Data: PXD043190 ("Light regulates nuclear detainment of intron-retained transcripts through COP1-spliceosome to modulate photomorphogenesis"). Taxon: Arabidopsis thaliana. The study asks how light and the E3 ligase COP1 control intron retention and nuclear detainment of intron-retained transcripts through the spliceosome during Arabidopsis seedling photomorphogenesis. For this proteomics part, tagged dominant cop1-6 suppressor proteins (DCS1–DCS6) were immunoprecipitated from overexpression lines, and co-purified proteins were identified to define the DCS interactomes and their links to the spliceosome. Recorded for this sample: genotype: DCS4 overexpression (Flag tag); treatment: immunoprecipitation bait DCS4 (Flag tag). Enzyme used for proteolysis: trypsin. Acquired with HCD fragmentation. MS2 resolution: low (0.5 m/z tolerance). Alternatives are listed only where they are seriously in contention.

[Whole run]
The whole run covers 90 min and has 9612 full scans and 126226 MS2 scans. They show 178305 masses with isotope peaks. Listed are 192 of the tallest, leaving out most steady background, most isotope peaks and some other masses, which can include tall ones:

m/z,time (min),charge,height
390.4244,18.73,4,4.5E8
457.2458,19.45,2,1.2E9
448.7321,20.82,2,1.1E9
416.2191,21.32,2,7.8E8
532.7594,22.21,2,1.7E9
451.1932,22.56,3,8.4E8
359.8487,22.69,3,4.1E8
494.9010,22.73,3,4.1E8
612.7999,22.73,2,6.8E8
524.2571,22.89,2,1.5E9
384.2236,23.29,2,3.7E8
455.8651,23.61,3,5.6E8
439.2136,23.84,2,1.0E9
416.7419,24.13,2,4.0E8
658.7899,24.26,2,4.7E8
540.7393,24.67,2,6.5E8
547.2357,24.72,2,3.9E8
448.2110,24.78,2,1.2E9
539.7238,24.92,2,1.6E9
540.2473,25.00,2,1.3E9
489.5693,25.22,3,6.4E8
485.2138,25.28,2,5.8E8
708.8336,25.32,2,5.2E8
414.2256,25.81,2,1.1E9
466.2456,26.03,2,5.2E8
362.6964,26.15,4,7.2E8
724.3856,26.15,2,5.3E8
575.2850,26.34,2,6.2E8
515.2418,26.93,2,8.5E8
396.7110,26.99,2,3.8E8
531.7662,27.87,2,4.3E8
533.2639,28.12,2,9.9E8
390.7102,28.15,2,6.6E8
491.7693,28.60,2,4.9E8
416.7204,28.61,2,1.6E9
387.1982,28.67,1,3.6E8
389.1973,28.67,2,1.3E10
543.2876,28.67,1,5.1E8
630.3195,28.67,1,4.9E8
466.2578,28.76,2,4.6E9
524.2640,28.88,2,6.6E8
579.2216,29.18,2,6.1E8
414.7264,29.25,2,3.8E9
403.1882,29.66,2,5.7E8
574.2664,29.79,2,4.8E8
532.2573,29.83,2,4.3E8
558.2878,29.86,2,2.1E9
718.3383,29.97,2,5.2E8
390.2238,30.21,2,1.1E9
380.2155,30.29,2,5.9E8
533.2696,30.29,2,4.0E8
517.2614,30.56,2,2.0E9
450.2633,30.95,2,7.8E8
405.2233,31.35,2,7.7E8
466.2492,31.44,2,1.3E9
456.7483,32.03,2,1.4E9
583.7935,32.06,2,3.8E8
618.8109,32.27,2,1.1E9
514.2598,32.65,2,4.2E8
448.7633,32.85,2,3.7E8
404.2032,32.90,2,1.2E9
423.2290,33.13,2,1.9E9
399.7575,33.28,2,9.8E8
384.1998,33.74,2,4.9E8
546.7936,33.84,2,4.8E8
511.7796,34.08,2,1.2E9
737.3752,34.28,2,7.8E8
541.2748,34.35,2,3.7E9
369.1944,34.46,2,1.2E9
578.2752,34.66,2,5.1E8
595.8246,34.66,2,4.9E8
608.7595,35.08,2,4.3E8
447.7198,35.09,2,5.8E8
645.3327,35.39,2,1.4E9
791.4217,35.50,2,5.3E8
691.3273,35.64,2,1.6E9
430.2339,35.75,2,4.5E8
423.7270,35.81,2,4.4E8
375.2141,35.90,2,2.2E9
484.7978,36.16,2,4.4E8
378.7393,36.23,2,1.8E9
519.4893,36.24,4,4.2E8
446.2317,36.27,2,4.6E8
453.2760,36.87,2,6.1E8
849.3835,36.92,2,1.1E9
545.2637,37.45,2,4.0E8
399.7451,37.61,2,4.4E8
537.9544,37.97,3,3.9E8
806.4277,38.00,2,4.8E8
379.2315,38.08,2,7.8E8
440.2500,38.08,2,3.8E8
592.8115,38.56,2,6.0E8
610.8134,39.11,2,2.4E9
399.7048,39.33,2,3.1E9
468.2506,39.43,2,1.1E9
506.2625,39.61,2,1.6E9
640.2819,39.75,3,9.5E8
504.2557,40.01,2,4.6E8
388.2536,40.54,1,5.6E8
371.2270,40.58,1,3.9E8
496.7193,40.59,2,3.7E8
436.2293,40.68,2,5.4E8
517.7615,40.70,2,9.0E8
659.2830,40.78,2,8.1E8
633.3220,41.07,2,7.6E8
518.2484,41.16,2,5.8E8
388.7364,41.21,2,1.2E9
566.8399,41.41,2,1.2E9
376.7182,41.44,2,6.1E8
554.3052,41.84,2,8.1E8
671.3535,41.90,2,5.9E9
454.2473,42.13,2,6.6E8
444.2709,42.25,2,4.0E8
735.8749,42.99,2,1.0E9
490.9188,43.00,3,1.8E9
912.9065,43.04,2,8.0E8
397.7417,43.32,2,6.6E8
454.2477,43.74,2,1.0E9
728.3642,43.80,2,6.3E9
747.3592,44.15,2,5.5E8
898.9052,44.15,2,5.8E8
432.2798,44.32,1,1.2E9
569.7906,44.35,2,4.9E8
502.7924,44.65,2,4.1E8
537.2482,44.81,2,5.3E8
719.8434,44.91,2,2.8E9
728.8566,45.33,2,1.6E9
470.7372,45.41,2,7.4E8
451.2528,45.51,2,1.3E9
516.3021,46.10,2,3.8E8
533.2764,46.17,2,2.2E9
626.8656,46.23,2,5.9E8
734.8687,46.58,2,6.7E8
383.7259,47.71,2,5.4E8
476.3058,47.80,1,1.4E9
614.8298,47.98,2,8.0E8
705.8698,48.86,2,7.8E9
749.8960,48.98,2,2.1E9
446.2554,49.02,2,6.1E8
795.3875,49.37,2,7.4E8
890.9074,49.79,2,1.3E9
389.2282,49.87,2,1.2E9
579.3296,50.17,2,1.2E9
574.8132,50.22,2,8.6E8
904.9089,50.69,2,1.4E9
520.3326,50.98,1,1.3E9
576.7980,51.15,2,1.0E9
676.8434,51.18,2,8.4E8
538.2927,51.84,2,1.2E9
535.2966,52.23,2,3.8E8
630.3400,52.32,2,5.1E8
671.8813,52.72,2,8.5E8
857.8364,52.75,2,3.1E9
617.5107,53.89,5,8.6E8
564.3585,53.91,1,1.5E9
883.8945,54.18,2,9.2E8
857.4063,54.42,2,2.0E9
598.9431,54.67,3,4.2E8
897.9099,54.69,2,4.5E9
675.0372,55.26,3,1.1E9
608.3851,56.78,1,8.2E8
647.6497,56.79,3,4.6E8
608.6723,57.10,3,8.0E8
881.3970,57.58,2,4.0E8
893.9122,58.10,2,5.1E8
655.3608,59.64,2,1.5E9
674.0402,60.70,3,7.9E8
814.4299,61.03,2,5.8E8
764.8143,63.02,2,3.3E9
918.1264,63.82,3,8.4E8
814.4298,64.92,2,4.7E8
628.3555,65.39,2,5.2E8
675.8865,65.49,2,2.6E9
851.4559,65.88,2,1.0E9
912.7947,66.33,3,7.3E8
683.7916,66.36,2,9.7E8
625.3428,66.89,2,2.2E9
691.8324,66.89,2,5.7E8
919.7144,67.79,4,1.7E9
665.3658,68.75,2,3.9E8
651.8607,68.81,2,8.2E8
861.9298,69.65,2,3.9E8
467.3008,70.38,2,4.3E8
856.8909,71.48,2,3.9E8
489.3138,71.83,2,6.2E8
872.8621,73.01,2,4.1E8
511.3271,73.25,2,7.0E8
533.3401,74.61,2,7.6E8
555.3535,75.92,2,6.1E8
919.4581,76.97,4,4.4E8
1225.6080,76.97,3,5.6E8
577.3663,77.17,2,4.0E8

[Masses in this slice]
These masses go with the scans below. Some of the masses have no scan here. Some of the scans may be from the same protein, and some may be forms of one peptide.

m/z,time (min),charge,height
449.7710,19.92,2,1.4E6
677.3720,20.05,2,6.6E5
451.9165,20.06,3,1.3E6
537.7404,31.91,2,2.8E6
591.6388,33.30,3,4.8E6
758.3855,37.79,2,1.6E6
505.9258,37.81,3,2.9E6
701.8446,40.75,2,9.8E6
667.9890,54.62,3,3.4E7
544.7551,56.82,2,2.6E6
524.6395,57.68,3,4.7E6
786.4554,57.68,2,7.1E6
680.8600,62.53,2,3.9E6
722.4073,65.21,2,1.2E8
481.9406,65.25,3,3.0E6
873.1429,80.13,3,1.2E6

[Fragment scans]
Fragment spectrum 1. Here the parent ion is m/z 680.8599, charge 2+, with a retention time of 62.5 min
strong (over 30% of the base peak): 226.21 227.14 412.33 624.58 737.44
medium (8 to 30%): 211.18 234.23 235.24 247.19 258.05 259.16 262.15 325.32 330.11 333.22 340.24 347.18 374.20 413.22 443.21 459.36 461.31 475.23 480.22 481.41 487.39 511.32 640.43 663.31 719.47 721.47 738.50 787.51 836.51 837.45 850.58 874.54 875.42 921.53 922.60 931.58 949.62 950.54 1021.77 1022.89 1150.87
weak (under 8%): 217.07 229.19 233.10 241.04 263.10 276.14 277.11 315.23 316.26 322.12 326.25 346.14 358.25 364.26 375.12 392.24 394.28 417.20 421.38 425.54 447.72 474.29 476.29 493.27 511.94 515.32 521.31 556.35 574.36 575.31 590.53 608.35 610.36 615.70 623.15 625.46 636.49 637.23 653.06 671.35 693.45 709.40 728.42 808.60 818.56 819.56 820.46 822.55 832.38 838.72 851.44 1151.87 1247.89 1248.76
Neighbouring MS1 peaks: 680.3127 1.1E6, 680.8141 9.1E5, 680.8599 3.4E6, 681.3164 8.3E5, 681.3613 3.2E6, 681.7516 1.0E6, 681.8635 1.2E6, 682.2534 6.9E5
Top hit: LPEFSFEVPKPA, very high, 99%
From: Nucleic acid-binding, OB-fold-like protein (At2g40660, Q93VB0)
Fragment annotation:
211.18 b2
315.23 y3
322.12 b3-H2O
340.24 b3
412.33 y4
413.22 y4 M+1
459.36 a4
487.39 b4
511.32 y5
556.35 b5-H2O
574.36 b5
624.58 y11++
640.43 y6
693.45 a6
721.47 b6
787.51 y7
832.38 b7-H2O
850.58 b7
851.44 b7 M+1
874.54 y8
875.42 y8 M+1
931.58 b8-H2O
949.62 b8
950.54 b8 M+1
1021.77 y9
1022.89 y9 M+1
1150.87 y10
1151.87 y10 M+1

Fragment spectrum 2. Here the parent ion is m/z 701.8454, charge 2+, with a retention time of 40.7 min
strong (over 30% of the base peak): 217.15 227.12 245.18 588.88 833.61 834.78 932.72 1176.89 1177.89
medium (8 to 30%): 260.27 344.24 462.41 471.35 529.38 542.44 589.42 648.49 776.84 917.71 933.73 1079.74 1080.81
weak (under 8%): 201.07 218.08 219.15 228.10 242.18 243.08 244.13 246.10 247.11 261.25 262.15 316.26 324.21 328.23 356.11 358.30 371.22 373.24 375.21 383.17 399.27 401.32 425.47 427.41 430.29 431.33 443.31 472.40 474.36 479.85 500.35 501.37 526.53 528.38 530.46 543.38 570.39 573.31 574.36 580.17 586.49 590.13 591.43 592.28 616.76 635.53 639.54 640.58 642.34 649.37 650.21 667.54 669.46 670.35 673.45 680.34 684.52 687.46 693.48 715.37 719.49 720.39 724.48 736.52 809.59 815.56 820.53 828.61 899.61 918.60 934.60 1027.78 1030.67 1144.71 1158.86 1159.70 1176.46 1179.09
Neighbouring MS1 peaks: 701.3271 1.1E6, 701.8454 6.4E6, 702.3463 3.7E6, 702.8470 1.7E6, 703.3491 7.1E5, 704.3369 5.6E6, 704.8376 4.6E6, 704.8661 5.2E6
Top hit: PEPFVGGAGESDIK, very high, 99%
From: Nucleic acid-binding, OB-fold-like protein (At2g40660, Q93VB0)
Fragment annotation:
227.12 b2
260.27 y2
324.21 b3
443.31 a4
462.41 y4
471.35 b4
542.44 a5
570.39 b5
588.88 y12++
591.43 y5
648.49 y6
649.37 y6 M+1
684.52 b7
719.49 y7
720.39 y7 M+1
776.84 y8
815.56 y9-H2O
833.61 y9
834.78 y9 M+1
932.72 y10
933.73 y10 M+1
1079.74 y11
1080.81 y11 M+1
1176.89 y12
1177.89 y12 M+1

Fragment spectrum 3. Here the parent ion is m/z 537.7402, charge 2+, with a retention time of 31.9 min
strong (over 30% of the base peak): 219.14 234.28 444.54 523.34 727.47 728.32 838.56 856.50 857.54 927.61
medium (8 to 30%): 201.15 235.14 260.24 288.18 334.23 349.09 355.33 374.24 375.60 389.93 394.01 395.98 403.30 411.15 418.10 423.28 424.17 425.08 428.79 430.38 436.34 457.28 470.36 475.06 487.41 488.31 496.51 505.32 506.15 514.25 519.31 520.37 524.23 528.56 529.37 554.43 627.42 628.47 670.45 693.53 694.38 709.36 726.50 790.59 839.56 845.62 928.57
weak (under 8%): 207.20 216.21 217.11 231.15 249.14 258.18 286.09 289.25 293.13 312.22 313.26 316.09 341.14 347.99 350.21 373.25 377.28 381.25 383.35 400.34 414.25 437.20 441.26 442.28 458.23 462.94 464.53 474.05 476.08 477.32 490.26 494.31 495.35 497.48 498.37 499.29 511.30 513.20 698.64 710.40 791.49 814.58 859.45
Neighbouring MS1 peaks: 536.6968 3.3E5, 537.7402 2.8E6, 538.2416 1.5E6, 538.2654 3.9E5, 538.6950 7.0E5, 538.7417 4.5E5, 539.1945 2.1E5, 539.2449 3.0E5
Top hit: FAEGFSSDSK, very high, 99%
From: Nucleic acid-binding, OB-fold-like protein (At2g40660, Q93VB0)
Fragment annotation:
201.15 b2-H2O
216.21 y2-H2O
219.14 b2
234.28 y2
377.28 a4
428.79 y8++
436.34 y4
437.20 y4 M+1
505.32 y5-H2O
523.34 y5
524.23 y5 M+1
670.45 y6
726.50 b7
727.47 y7
728.32 y7 M+1
856.50 y8
857.54 y8 M+1
927.61 y9

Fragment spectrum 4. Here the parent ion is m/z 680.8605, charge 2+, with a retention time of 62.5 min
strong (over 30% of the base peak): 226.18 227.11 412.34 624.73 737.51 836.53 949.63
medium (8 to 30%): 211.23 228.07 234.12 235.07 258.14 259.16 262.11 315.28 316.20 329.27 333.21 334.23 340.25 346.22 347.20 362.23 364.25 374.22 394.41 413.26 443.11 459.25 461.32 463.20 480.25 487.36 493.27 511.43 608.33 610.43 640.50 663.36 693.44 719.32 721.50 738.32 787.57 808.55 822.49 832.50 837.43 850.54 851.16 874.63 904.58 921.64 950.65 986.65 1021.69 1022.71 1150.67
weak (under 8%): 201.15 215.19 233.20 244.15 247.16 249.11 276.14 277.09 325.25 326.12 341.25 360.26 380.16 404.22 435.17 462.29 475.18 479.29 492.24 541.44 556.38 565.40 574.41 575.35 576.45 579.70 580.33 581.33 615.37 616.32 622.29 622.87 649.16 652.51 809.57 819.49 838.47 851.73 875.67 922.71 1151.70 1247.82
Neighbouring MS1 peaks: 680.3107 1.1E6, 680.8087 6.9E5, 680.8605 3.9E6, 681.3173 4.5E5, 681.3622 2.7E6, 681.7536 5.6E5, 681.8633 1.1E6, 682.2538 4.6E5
The same precursor as scan 1 and at about the same time. Shared peaks include that scan's y4, y5, y6, y7, y8, y9, y10 and y11++.
Top hit: LPEFSFEVPKPA, very high, 99%
From: Nucleic acid-binding, OB-fold-like protein (At2g40660, Q93VB0)
Fragment annotation:
211.23 b2
315.28 y3
340.25 b3
394.41 y7++ or y4-H2O
412.34 y4
413.26 y4 M+1
487.36 b4
511.43 y5
556.38 b5-H2O
574.41 b5
624.73 y11++
640.50 y6
693.44 a6
721.50 b6
787.57 y7
822.49 a7
832.50 b7-H2O
850.54 b7
874.63 y8
875.67 y8 M+1
949.63 b8
950.65 b8 M+1
1021.69 y9
1022.71 y9 M+1
1150.67 y10
1151.70 y10 M+1
1247.82 y11

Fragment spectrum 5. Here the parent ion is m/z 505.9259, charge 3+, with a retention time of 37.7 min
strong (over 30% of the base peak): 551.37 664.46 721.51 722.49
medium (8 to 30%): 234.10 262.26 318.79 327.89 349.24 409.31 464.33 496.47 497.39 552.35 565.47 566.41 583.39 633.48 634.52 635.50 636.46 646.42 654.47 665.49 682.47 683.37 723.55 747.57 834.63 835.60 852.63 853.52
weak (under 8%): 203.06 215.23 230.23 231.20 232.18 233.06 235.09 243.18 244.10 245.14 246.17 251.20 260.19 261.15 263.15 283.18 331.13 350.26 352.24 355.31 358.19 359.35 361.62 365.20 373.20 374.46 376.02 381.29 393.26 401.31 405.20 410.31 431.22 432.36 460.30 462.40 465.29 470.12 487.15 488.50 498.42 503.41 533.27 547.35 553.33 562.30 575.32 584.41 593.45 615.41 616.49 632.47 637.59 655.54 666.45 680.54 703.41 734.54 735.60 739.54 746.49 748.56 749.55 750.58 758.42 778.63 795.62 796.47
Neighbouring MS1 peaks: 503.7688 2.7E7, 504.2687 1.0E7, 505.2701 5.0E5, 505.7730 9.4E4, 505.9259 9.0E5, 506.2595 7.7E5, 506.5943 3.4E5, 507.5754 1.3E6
Top hit: SALHSSVLGLSDSDK, very high, 99%
From: Nucleic acid-binding, OB-fold-like protein (At2g40660, Q93VB0)
Fragment annotation:
262.26 y2
349.24 y3
350.26 y3 M+1
409.31 b4
464.33 y4
465.29 y4 M+1
496.47 b5
497.39 b5 M+1
551.37 y5
552.35 y5 M+1
565.47 b6-H2O
566.41 b6-H2O M+1
583.39 b6
646.42 y6-H2O
664.46 y6
665.49 y6 M+1
682.47 b7
683.37 b7 M+1
721.51 y7
722.49 y7 M+1
795.62 b8
796.47 b8 M+1
834.63 y8
835.60 y8 M+1
852.63 b9
853.52 b9 M+1

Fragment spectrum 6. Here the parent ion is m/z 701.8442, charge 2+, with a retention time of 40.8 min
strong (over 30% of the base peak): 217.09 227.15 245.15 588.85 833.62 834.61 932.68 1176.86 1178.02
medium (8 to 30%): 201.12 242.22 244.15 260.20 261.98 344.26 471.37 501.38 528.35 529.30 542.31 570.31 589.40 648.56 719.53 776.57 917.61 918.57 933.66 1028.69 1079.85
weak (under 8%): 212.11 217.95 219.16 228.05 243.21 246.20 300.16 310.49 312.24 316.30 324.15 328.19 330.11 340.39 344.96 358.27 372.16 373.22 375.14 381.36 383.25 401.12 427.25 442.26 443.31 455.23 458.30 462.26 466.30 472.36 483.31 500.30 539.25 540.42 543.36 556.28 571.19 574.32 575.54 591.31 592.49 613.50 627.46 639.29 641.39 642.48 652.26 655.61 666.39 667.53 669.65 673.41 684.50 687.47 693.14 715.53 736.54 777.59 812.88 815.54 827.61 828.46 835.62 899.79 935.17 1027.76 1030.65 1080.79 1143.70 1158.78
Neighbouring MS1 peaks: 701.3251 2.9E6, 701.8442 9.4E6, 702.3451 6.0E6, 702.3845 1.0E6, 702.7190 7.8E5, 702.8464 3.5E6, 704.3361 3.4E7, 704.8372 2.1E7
The same precursor as scan 2 and at about the same time. Recurring here: that scan's y6, y7, y8, y9, y10, y11, y12 and y12++.
Top hit: PEPFVGGAGESDIK, very high, 99%
From: Nucleic acid-binding, OB-fold-like protein (At2g40660, Q93VB0)
Fragment annotation:
227.15 b2
260.20 y2
471.37 b4
588.85 y12++
627.46 b6
648.56 y6
684.50 b7
719.53 y7
776.57 y8
777.59 y8 M+1
815.54 y9-H2O
833.62 y9
834.61 y9 M+1
932.68 y10
933.66 y10 M+1
1028.69 b11
1079.85 y11
1080.79 y11 M+1
1143.70 b12
1158.78 y12-H2O
1176.86 y12
1178.02 y12 M+1

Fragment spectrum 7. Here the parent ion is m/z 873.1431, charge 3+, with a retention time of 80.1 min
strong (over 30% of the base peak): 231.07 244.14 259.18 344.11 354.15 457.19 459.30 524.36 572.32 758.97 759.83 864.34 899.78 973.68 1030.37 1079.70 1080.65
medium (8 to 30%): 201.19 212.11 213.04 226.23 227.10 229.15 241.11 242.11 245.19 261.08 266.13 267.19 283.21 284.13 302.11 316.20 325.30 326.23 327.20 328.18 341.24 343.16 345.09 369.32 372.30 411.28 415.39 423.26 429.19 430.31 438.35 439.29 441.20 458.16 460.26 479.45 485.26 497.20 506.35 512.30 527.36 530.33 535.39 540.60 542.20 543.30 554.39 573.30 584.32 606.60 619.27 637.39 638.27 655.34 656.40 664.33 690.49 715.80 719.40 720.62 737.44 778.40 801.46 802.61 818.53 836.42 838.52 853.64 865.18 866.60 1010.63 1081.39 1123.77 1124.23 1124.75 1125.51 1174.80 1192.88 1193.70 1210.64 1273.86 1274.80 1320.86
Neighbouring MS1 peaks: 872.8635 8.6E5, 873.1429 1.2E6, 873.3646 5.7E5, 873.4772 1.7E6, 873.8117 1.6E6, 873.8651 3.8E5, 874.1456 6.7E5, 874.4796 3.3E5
Top hit: EELSTLFAPIPVKLPEFSFEVPK, very high, 99%
From: Nucleic acid-binding, OB-fold-like protein (At2g40660, Q93VB0)
Fragment annotation:
226.23 y2-H2O
231.07 a2
241.11 b2-H2O
244.14 y2
259.18 b2
325.30 y3-H2O
343.16 y3
344.11 a3
354.15 b3-H2O or y6++
372.30 b3
441.20 b4-H2O or y11+++
459.30 b4
460.26 b4 M+1
619.27 y5
758.97 y13++
818.53 b15++
853.64 y7
864.34 y15++
899.78 y16++
1079.70 y9
1123.77 y20++
1192.88 y10
1193.70 y10 M+1
1320.86 y11

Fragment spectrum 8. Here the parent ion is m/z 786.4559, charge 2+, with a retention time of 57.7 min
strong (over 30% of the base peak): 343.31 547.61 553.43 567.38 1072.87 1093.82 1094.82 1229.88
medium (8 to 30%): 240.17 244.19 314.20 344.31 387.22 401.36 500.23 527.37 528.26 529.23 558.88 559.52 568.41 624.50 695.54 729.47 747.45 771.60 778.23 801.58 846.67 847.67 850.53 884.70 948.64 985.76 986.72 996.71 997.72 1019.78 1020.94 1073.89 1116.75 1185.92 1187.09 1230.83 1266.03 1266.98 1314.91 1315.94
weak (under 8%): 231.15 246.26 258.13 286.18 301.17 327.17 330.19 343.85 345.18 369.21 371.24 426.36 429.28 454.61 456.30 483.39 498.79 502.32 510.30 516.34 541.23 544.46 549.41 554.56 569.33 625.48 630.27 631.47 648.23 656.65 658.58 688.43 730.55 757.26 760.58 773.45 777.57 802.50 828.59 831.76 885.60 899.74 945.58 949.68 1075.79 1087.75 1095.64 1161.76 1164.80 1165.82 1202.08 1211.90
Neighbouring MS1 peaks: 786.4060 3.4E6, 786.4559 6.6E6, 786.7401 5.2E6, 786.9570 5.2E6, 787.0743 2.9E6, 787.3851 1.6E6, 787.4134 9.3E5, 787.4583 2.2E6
Top hit: KEELSTLFAPIPVK, very high, 99%
From: Nucleic acid-binding, OB-fold-like protein (At2g40660, Q93VB0)
Fragment annotation:
240.17 b2-H2O
246.26 y2
258.13 b2
343.31 y3
369.21 b3-H2O
387.22 b3
401.36 b7++
456.30 y4
483.39 b4-NH3
500.23 b4
553.43 y5
554.56 y5 M+1
559.52 a5
624.50 y6
625.48 y6 M+1
688.43 b6
771.60 y7
801.58 b7
802.50 b7 M+1
884.70 y8
885.60 y8 M+1
948.64 b8
949.68 b8 M+1
985.76 y9
986.72 y9 M+1
1019.78 b9
1020.94 b9 M+1
1072.87 y10
1073.89 y10 M+1
1116.75 b10
1185.92 y11
1187.09 y11 M+1
1211.90 b11-H2O
1229.88 b11
1230.83 b11 M+1
1314.91 y12

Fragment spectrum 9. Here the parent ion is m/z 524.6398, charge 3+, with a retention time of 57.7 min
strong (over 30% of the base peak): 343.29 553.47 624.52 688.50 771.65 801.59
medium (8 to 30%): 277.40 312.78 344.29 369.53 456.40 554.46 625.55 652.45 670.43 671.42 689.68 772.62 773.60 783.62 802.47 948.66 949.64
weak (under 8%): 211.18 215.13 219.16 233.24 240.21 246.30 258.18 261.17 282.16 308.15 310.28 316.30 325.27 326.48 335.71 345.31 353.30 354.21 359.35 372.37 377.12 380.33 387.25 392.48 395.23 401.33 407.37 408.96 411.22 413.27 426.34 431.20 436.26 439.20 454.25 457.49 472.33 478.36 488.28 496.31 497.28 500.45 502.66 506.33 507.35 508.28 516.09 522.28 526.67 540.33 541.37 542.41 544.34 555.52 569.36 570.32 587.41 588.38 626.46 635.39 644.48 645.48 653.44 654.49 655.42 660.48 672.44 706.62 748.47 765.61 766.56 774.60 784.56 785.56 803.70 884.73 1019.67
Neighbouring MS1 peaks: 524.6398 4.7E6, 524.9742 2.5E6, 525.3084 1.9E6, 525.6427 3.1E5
Same neutral mass as scan 8, in a different charge state and at about the same time. Shared peaks include that scan's b9, y2, y3, y4, y5, y6, y7 and y8.
Top hit: KEELSTLFAPIPVK, very high, 99%
From: Nucleic acid-binding, OB-fold-like protein (At2g40660, Q93VB0)
Fragment annotation:
240.21 b2-H2O
246.30 y2
258.18 b2
277.40 y5++
312.78 y6++
343.29 y3
359.35 a3
387.25 b3
456.40 y4
457.49 y4 M+1
500.45 b4
553.47 y5
554.46 y5 M+1
587.41 b5
588.38 b5 M+1
624.52 y6
625.55 y6 M+1
670.43 b6-H2O
688.50 b6
689.68 b6 M+1
771.65 y7
772.62 y7 M+1
783.62 b7-H2O
801.59 b7
802.47 b7 M+1
884.73 y8
948.66 b8
949.64 b8 M+1
1019.67 b9

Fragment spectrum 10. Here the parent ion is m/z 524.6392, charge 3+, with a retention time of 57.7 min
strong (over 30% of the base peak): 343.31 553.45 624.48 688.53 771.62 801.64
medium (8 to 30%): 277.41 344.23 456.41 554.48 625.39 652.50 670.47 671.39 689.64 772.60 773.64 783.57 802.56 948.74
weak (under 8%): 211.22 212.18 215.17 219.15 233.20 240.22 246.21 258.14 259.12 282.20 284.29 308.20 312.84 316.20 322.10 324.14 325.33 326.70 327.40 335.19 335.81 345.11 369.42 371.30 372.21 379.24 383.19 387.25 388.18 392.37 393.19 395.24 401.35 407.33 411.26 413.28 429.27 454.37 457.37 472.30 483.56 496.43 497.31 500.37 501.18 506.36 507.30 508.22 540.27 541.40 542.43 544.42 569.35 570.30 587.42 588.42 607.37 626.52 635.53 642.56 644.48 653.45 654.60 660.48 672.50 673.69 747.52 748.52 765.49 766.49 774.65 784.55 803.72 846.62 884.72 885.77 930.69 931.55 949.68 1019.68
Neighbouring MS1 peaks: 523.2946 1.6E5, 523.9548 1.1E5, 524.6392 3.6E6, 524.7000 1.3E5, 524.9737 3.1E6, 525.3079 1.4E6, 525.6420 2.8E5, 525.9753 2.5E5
Same neutral mass as scan 8, in a different charge state and at about the same time. The peaks in common include that scan's b9, y2, y3, y4, y5, y6, y7 and y8.
Top hit: KEELSTLFAPIPVK, very high, 99%
From: Nucleic acid-binding, OB-fold-like protein (At2g40660, Q93VB0)
Fragment annotation:
240.22 b2-H2O
246.21 y2
258.14 b2
277.41 y5++
343.31 y3
387.25 b3
456.41 y4
457.37 y4 M+1
500.37 b4
501.18 b4 M+1
553.45 y5
554.48 y5 M+1
569.35 b5-H2O
570.30 b5-H2O M+1
587.42 b5
624.48 y6
625.39 y6 M+1
670.47 b6-H2O
688.53 b6
771.62 y7
772.60 y7 M+1
783.57 b7-H2O
784.55 b7-H2O M+1
801.64 b7
802.56 b7 M+1
884.72 y8
948.74 b8
949.68 b8 M+1
1019.68 b9

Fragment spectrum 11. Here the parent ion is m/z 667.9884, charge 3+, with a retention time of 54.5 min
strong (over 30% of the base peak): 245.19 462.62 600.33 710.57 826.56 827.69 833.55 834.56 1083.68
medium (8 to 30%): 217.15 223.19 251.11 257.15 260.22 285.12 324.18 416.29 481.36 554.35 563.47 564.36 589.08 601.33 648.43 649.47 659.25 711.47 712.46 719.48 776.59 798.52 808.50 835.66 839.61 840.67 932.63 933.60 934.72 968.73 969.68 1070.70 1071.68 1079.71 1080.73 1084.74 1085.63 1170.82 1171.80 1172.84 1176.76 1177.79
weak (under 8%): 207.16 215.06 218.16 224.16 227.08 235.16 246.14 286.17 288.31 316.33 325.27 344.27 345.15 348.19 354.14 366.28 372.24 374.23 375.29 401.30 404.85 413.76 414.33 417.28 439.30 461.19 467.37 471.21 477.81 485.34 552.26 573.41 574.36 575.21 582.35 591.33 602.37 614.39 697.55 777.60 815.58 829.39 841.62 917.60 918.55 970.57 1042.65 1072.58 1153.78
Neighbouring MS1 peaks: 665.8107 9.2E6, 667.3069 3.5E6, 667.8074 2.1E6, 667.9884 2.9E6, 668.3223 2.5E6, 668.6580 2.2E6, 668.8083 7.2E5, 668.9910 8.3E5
Against scan 2, the neutral mass is about 599.27 Da heavier. The peaks in common include scan 2's y6, y7, y8, y9, y10, y11, y12 and y12++. Shifted by that mass: scan 2's b2 to 826.56 (b7 here), b4 to 1070.70 (b9 here).
Top hit: HFSLDPEPFVGGAGESDIK, very high, 99%
From: Nucleic acid-binding, OB-fold-like protein (At2g40660, Q93VB0)
Fragment annotation:
257.15 a2
260.22 y2
285.12 b2
344.27 a3
372.24 b3
462.62 y4 or b8++
485.34 b4
573.41 y5-H2O
589.08 y12++
591.33 y5
600.33 b5
601.33 b5 M+1
648.43 y6
719.48 y7
776.59 y8
777.60 y8 M+1
798.52 a7
808.50 b7-H2O
826.56 b7
827.69 b7 M+1
833.55 y9
834.56 y9 M+1
932.63 y10
933.60 y10 M+1
1070.70 b9
1071.68 b9 M+1
1079.71 y11
1080.73 y11 M+1
1176.76 y12
1177.79 y12 M+1

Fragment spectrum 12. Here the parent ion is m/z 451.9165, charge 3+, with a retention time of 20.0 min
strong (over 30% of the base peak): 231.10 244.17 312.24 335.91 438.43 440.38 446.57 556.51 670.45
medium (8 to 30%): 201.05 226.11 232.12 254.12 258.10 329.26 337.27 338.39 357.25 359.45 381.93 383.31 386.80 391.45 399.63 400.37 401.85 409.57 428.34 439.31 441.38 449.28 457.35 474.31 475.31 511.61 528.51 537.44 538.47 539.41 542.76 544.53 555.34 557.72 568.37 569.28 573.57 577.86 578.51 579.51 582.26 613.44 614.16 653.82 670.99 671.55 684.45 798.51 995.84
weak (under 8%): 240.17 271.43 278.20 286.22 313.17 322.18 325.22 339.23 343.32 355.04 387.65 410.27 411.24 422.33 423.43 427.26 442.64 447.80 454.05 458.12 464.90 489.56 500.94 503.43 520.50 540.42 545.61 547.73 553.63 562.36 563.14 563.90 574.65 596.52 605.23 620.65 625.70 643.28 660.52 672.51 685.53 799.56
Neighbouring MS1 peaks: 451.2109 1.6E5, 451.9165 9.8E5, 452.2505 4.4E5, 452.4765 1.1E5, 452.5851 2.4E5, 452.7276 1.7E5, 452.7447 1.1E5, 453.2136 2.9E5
Top hit: KAAEGVKPVDKPD, very high, 99%
From: Nucleic acid-binding, OB-fold-like protein (At2g40660, Q93VB0)
Fragment annotation:
231.10 y2
271.43 b3
335.91 y6++
359.45 y3
400.37 b4
409.57 y12+++
449.28 y8++
457.35 b5
474.31 y4
475.31 y4 M+1
542.76 y10++
556.51 b6
573.57 y5
574.65 y5 M+1
577.86 y11++
613.44 y12++
670.45 y6
684.45 b7
798.51 y7
995.84 b10

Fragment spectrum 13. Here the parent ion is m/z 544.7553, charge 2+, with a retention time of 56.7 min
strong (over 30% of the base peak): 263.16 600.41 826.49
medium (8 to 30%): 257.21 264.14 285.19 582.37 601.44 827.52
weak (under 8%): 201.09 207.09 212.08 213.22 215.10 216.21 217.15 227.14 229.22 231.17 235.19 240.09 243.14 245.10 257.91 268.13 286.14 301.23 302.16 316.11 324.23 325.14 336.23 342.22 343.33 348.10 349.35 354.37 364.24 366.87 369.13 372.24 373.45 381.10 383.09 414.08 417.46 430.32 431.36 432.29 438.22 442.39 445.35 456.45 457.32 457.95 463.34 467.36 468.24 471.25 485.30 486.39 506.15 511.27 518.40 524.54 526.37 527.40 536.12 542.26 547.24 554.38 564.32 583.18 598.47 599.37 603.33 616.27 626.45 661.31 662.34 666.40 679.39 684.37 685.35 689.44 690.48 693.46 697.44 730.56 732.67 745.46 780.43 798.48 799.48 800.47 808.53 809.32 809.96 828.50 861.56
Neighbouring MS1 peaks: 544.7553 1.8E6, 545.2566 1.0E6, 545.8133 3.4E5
Relative to scan 11, this peptide measures about 913.45 Da lighter. Recurring here: scan 11's b2, b3, b4, b5 and b7. Shifted by that mass: that scan's y12 to 263.16 (y2 here).
Top hit: HFSLDPEPF, very high, 98%
From: Nucleic acid-binding, OB-fold-like protein (At2g40660, Q93VB0)
Fragment annotation:
257.21 a2
263.16 y2
285.19 b2
372.24 b3
467.36 b4-H2O
468.24 b4-H2O M+1
485.30 b4
486.39 b4 M+1
582.37 b5-H2O
583.18 b5-H2O M+1
600.41 b5
601.44 b5 M+1
697.44 b6
798.48 a7
808.53 b7-H2O
826.49 b7
827.52 b7 M+1

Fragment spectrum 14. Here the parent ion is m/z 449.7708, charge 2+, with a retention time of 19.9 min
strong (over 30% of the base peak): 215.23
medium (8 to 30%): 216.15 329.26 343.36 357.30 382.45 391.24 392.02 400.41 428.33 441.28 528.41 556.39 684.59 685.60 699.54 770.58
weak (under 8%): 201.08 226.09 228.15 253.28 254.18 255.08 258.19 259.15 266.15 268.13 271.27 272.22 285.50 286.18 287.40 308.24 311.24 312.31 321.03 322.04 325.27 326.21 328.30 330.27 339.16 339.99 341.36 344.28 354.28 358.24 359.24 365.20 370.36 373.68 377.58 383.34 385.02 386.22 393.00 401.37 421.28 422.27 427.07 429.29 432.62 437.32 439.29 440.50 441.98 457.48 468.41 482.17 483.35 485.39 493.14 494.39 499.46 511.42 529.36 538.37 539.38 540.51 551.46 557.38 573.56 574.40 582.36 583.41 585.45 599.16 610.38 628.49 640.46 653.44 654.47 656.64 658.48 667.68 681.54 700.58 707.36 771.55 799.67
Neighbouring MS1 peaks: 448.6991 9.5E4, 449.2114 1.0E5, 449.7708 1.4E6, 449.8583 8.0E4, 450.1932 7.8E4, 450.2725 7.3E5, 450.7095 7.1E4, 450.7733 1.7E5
Against scan 12, this peptide measures about 455.20 Da lighter. The peaks in common include that scan's b3, b4, b6 and b7. Moved by the same mass: scan 12's y6 to 215.23 (y2 here), y7 to 343.36 (y3 here).
Top hit: KAAEGVKPV, very high, 99%
From: Nucleic acid-binding, OB-fold-like protein (At2g40660, Q93VB0)
Fragment annotation:
215.23 y2
253.28 b3-H2O
254.18 b3-NH3
271.27 b3
343.36 y3
382.45 b4-H2O or b8-H2O++
400.41 b4
401.37 b4 M+1
499.46 y5
528.41 a6
556.39 b6
557.38 b6 M+1
628.49 y6
681.54 y7-H2O
684.59 b7
685.60 b7 M+1
699.54 y7
700.58 y7 M+1
770.58 y8

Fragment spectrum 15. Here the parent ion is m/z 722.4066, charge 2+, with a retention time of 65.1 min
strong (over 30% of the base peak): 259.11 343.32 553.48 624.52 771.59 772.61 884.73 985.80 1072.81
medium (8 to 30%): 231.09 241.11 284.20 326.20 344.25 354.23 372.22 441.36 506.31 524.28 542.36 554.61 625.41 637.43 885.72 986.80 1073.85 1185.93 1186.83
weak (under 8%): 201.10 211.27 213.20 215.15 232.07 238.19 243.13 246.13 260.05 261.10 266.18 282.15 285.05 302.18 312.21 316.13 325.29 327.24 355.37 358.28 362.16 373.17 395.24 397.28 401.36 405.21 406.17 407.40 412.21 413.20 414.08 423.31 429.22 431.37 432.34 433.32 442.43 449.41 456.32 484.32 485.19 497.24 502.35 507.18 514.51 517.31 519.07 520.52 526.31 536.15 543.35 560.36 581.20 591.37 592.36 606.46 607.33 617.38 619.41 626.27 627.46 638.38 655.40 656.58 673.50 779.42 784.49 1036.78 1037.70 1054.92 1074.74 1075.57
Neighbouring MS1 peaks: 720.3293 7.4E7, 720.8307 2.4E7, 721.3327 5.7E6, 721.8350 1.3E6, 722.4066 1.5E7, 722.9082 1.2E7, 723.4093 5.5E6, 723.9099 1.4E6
Against scan 10, this peptide measures about 128.10 Da lighter. The peaks in common include scan 10's y3, y4, y5, y6, y7 and y8. Moved by the same mass: that scan's b3 to 259.11 (b2 here), b4 to 372.22 (b3 here), b6 to 560.36 (b5 here), b7 to 673.50 (b6 here).
Top hit: EELSTLFAPIPVK, very high, 99%
From: Nucleic acid-binding, OB-fold-like protein (At2g40660, Q93VB0)
Fragment annotation:
231.09 a2
241.11 b2-H2O
259.11 b2
325.29 y3-H2O
326.20 y3-NH3
343.32 y3
354.23 b3-H2O
355.37 b3-H2O M+1
372.22 b3
373.17 b3 M+1
431.37 a4
441.36 b4-H2O
442.43 b4-H2O M+1
456.32 y4
542.36 b5-H2O
543.35 b5-H2O M+1
553.48 y5
554.61 y5 M+1
560.36 b5
624.52 y6
625.41 y6 M+1
655.40 b6-H2O
656.58 b6-H2O M+1
673.50 b6
771.59 y7
772.61 y7 M+1
884.73 y8
985.80 y9
986.80 y9 M+1
1072.81 y10
1073.85 y10 M+1
1185.93 y11
1186.83 y11 M+1

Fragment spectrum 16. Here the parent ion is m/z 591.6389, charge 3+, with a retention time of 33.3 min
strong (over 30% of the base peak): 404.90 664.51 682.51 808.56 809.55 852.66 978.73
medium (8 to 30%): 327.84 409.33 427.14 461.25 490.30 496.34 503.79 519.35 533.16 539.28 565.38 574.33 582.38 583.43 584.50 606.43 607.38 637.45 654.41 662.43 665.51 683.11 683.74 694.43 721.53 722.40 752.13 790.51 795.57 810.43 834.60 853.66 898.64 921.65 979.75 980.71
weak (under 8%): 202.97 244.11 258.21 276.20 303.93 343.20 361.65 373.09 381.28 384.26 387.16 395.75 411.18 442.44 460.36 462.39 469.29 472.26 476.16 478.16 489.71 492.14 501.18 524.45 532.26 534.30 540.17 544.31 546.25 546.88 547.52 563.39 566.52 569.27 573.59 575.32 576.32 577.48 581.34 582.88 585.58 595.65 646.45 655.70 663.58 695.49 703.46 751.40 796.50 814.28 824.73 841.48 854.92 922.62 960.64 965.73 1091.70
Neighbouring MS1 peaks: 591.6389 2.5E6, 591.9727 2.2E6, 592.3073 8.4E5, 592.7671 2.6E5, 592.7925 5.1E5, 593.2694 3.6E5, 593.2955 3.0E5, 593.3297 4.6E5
Compared with scan 5, the neutral mass is about 257.14 Da heavier. Recurring here: scan 5's b4, b5, b6, b7, b8 and b9. Shifted by that mass: scan 5's y2 to 519.35 (y4 here), y3 to 606.43 (y5 here), y4 to 721.53 (y6 here), y5 to 808.56 (y7 here), y6 to 921.65 (y8 here).
Top hit: SALHSSVLGLSDSDKEK, very high, 99%
From: Nucleic acid-binding, OB-fold-like protein (At2g40660, Q93VB0)
Fragment annotation:
404.90 y7++
409.33 b4
461.25 y8++
496.34 b5
519.35 y4
539.28 y15+++
565.38 b6-H2O
566.52 b6-H2O M+1
583.43 b6
606.43 y5
607.38 y5 M+1
664.51 b7-H2O
665.51 b7-H2O M+1
682.51 b7
683.11 y13++
703.46 y6-H2O
721.53 y6
722.40 y6 M+1
790.51 y7-H2O
795.57 b8
796.50 b8 M+1
808.56 y7
809.55 y7 M+1
834.60 b9-H2O or y16-H2O++
852.66 b9
853.66 b9 M+1
921.65 y8
922.62 y8 M+1
965.73 b10
978.73 y9
979.75 y9 M+1
1091.70 y10

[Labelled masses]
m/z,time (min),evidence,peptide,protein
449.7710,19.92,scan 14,KAAEGVKPV,"Nucleic acid-binding, OB-fold-like protein (Q93VB0)"
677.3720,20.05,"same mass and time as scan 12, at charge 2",KAAEGVKPVDKPD,"Nucleic acid-binding, OB-fold-like protein (Q93VB0)"
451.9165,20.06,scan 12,KAAEGVKPVDKPD,"Nucleic acid-binding, OB-fold-like protein (Q93VB0)"
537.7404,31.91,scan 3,FAEGFSSDSK,"Nucleic acid-binding, OB-fold-like protein (Q93VB0)"
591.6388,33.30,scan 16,SALHSSVLGLSDSDKEK,"Nucleic acid-binding, OB-fold-like protein (Q93VB0)"
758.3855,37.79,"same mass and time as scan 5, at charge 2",SALHSSVLGLSDSDK,"Nucleic acid-binding, OB-fold-like protein (Q93VB0)"
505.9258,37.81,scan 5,SALHSSVLGLSDSDK,"Nucleic acid-binding, OB-fold-like protein (Q93VB0)"
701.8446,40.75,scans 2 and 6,PEPFVGGAGESDIK,"Nucleic acid-binding, OB-fold-like protein (Q93VB0)"
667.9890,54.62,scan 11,HFSLDPEPFVGGAGESDIK,"Nucleic acid-binding, OB-fold-like protein (Q93VB0)"
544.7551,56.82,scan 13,HFSLDPEPF,"Nucleic acid-binding, OB-fold-like protein (Q93VB0)"
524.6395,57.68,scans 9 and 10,KEELSTLFAPIPVK,"Nucleic acid-binding, OB-fold-like protein (Q93VB0)"
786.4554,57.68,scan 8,KEELSTLFAPIPVK,"Nucleic acid-binding, OB-fold-like protein (Q93VB0)"
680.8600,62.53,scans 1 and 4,LPEFSFEVPKPA,"Nucleic acid-binding, OB-fold-like protein (Q93VB0)"
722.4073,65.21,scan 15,EELSTLFAPIPVK,"Nucleic acid-binding, OB-fold-like protein (Q93VB0)"
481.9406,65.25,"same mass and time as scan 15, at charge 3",EELSTLFAPIPVK,"Nucleic acid-binding, OB-fold-like protein (Q93VB0)"
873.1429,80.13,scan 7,EELSTLFAPIPVKLPEFSFEVPK,"Nucleic acid-binding, OB-fold-like protein (Q93VB0)"

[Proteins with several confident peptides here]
- Scans 1, 2, 3, 4, 5, 6, 7, 8, 9, 10, 11, 12, 13, 14, 15 and 16: 12 peptides of Nucleic acid-binding, OB-fold-like protein (At2g40660, Q93VB0). These scans cover residues 16-34, 61-70, 105-121, 135-160 and 171-183 of its 389 residues.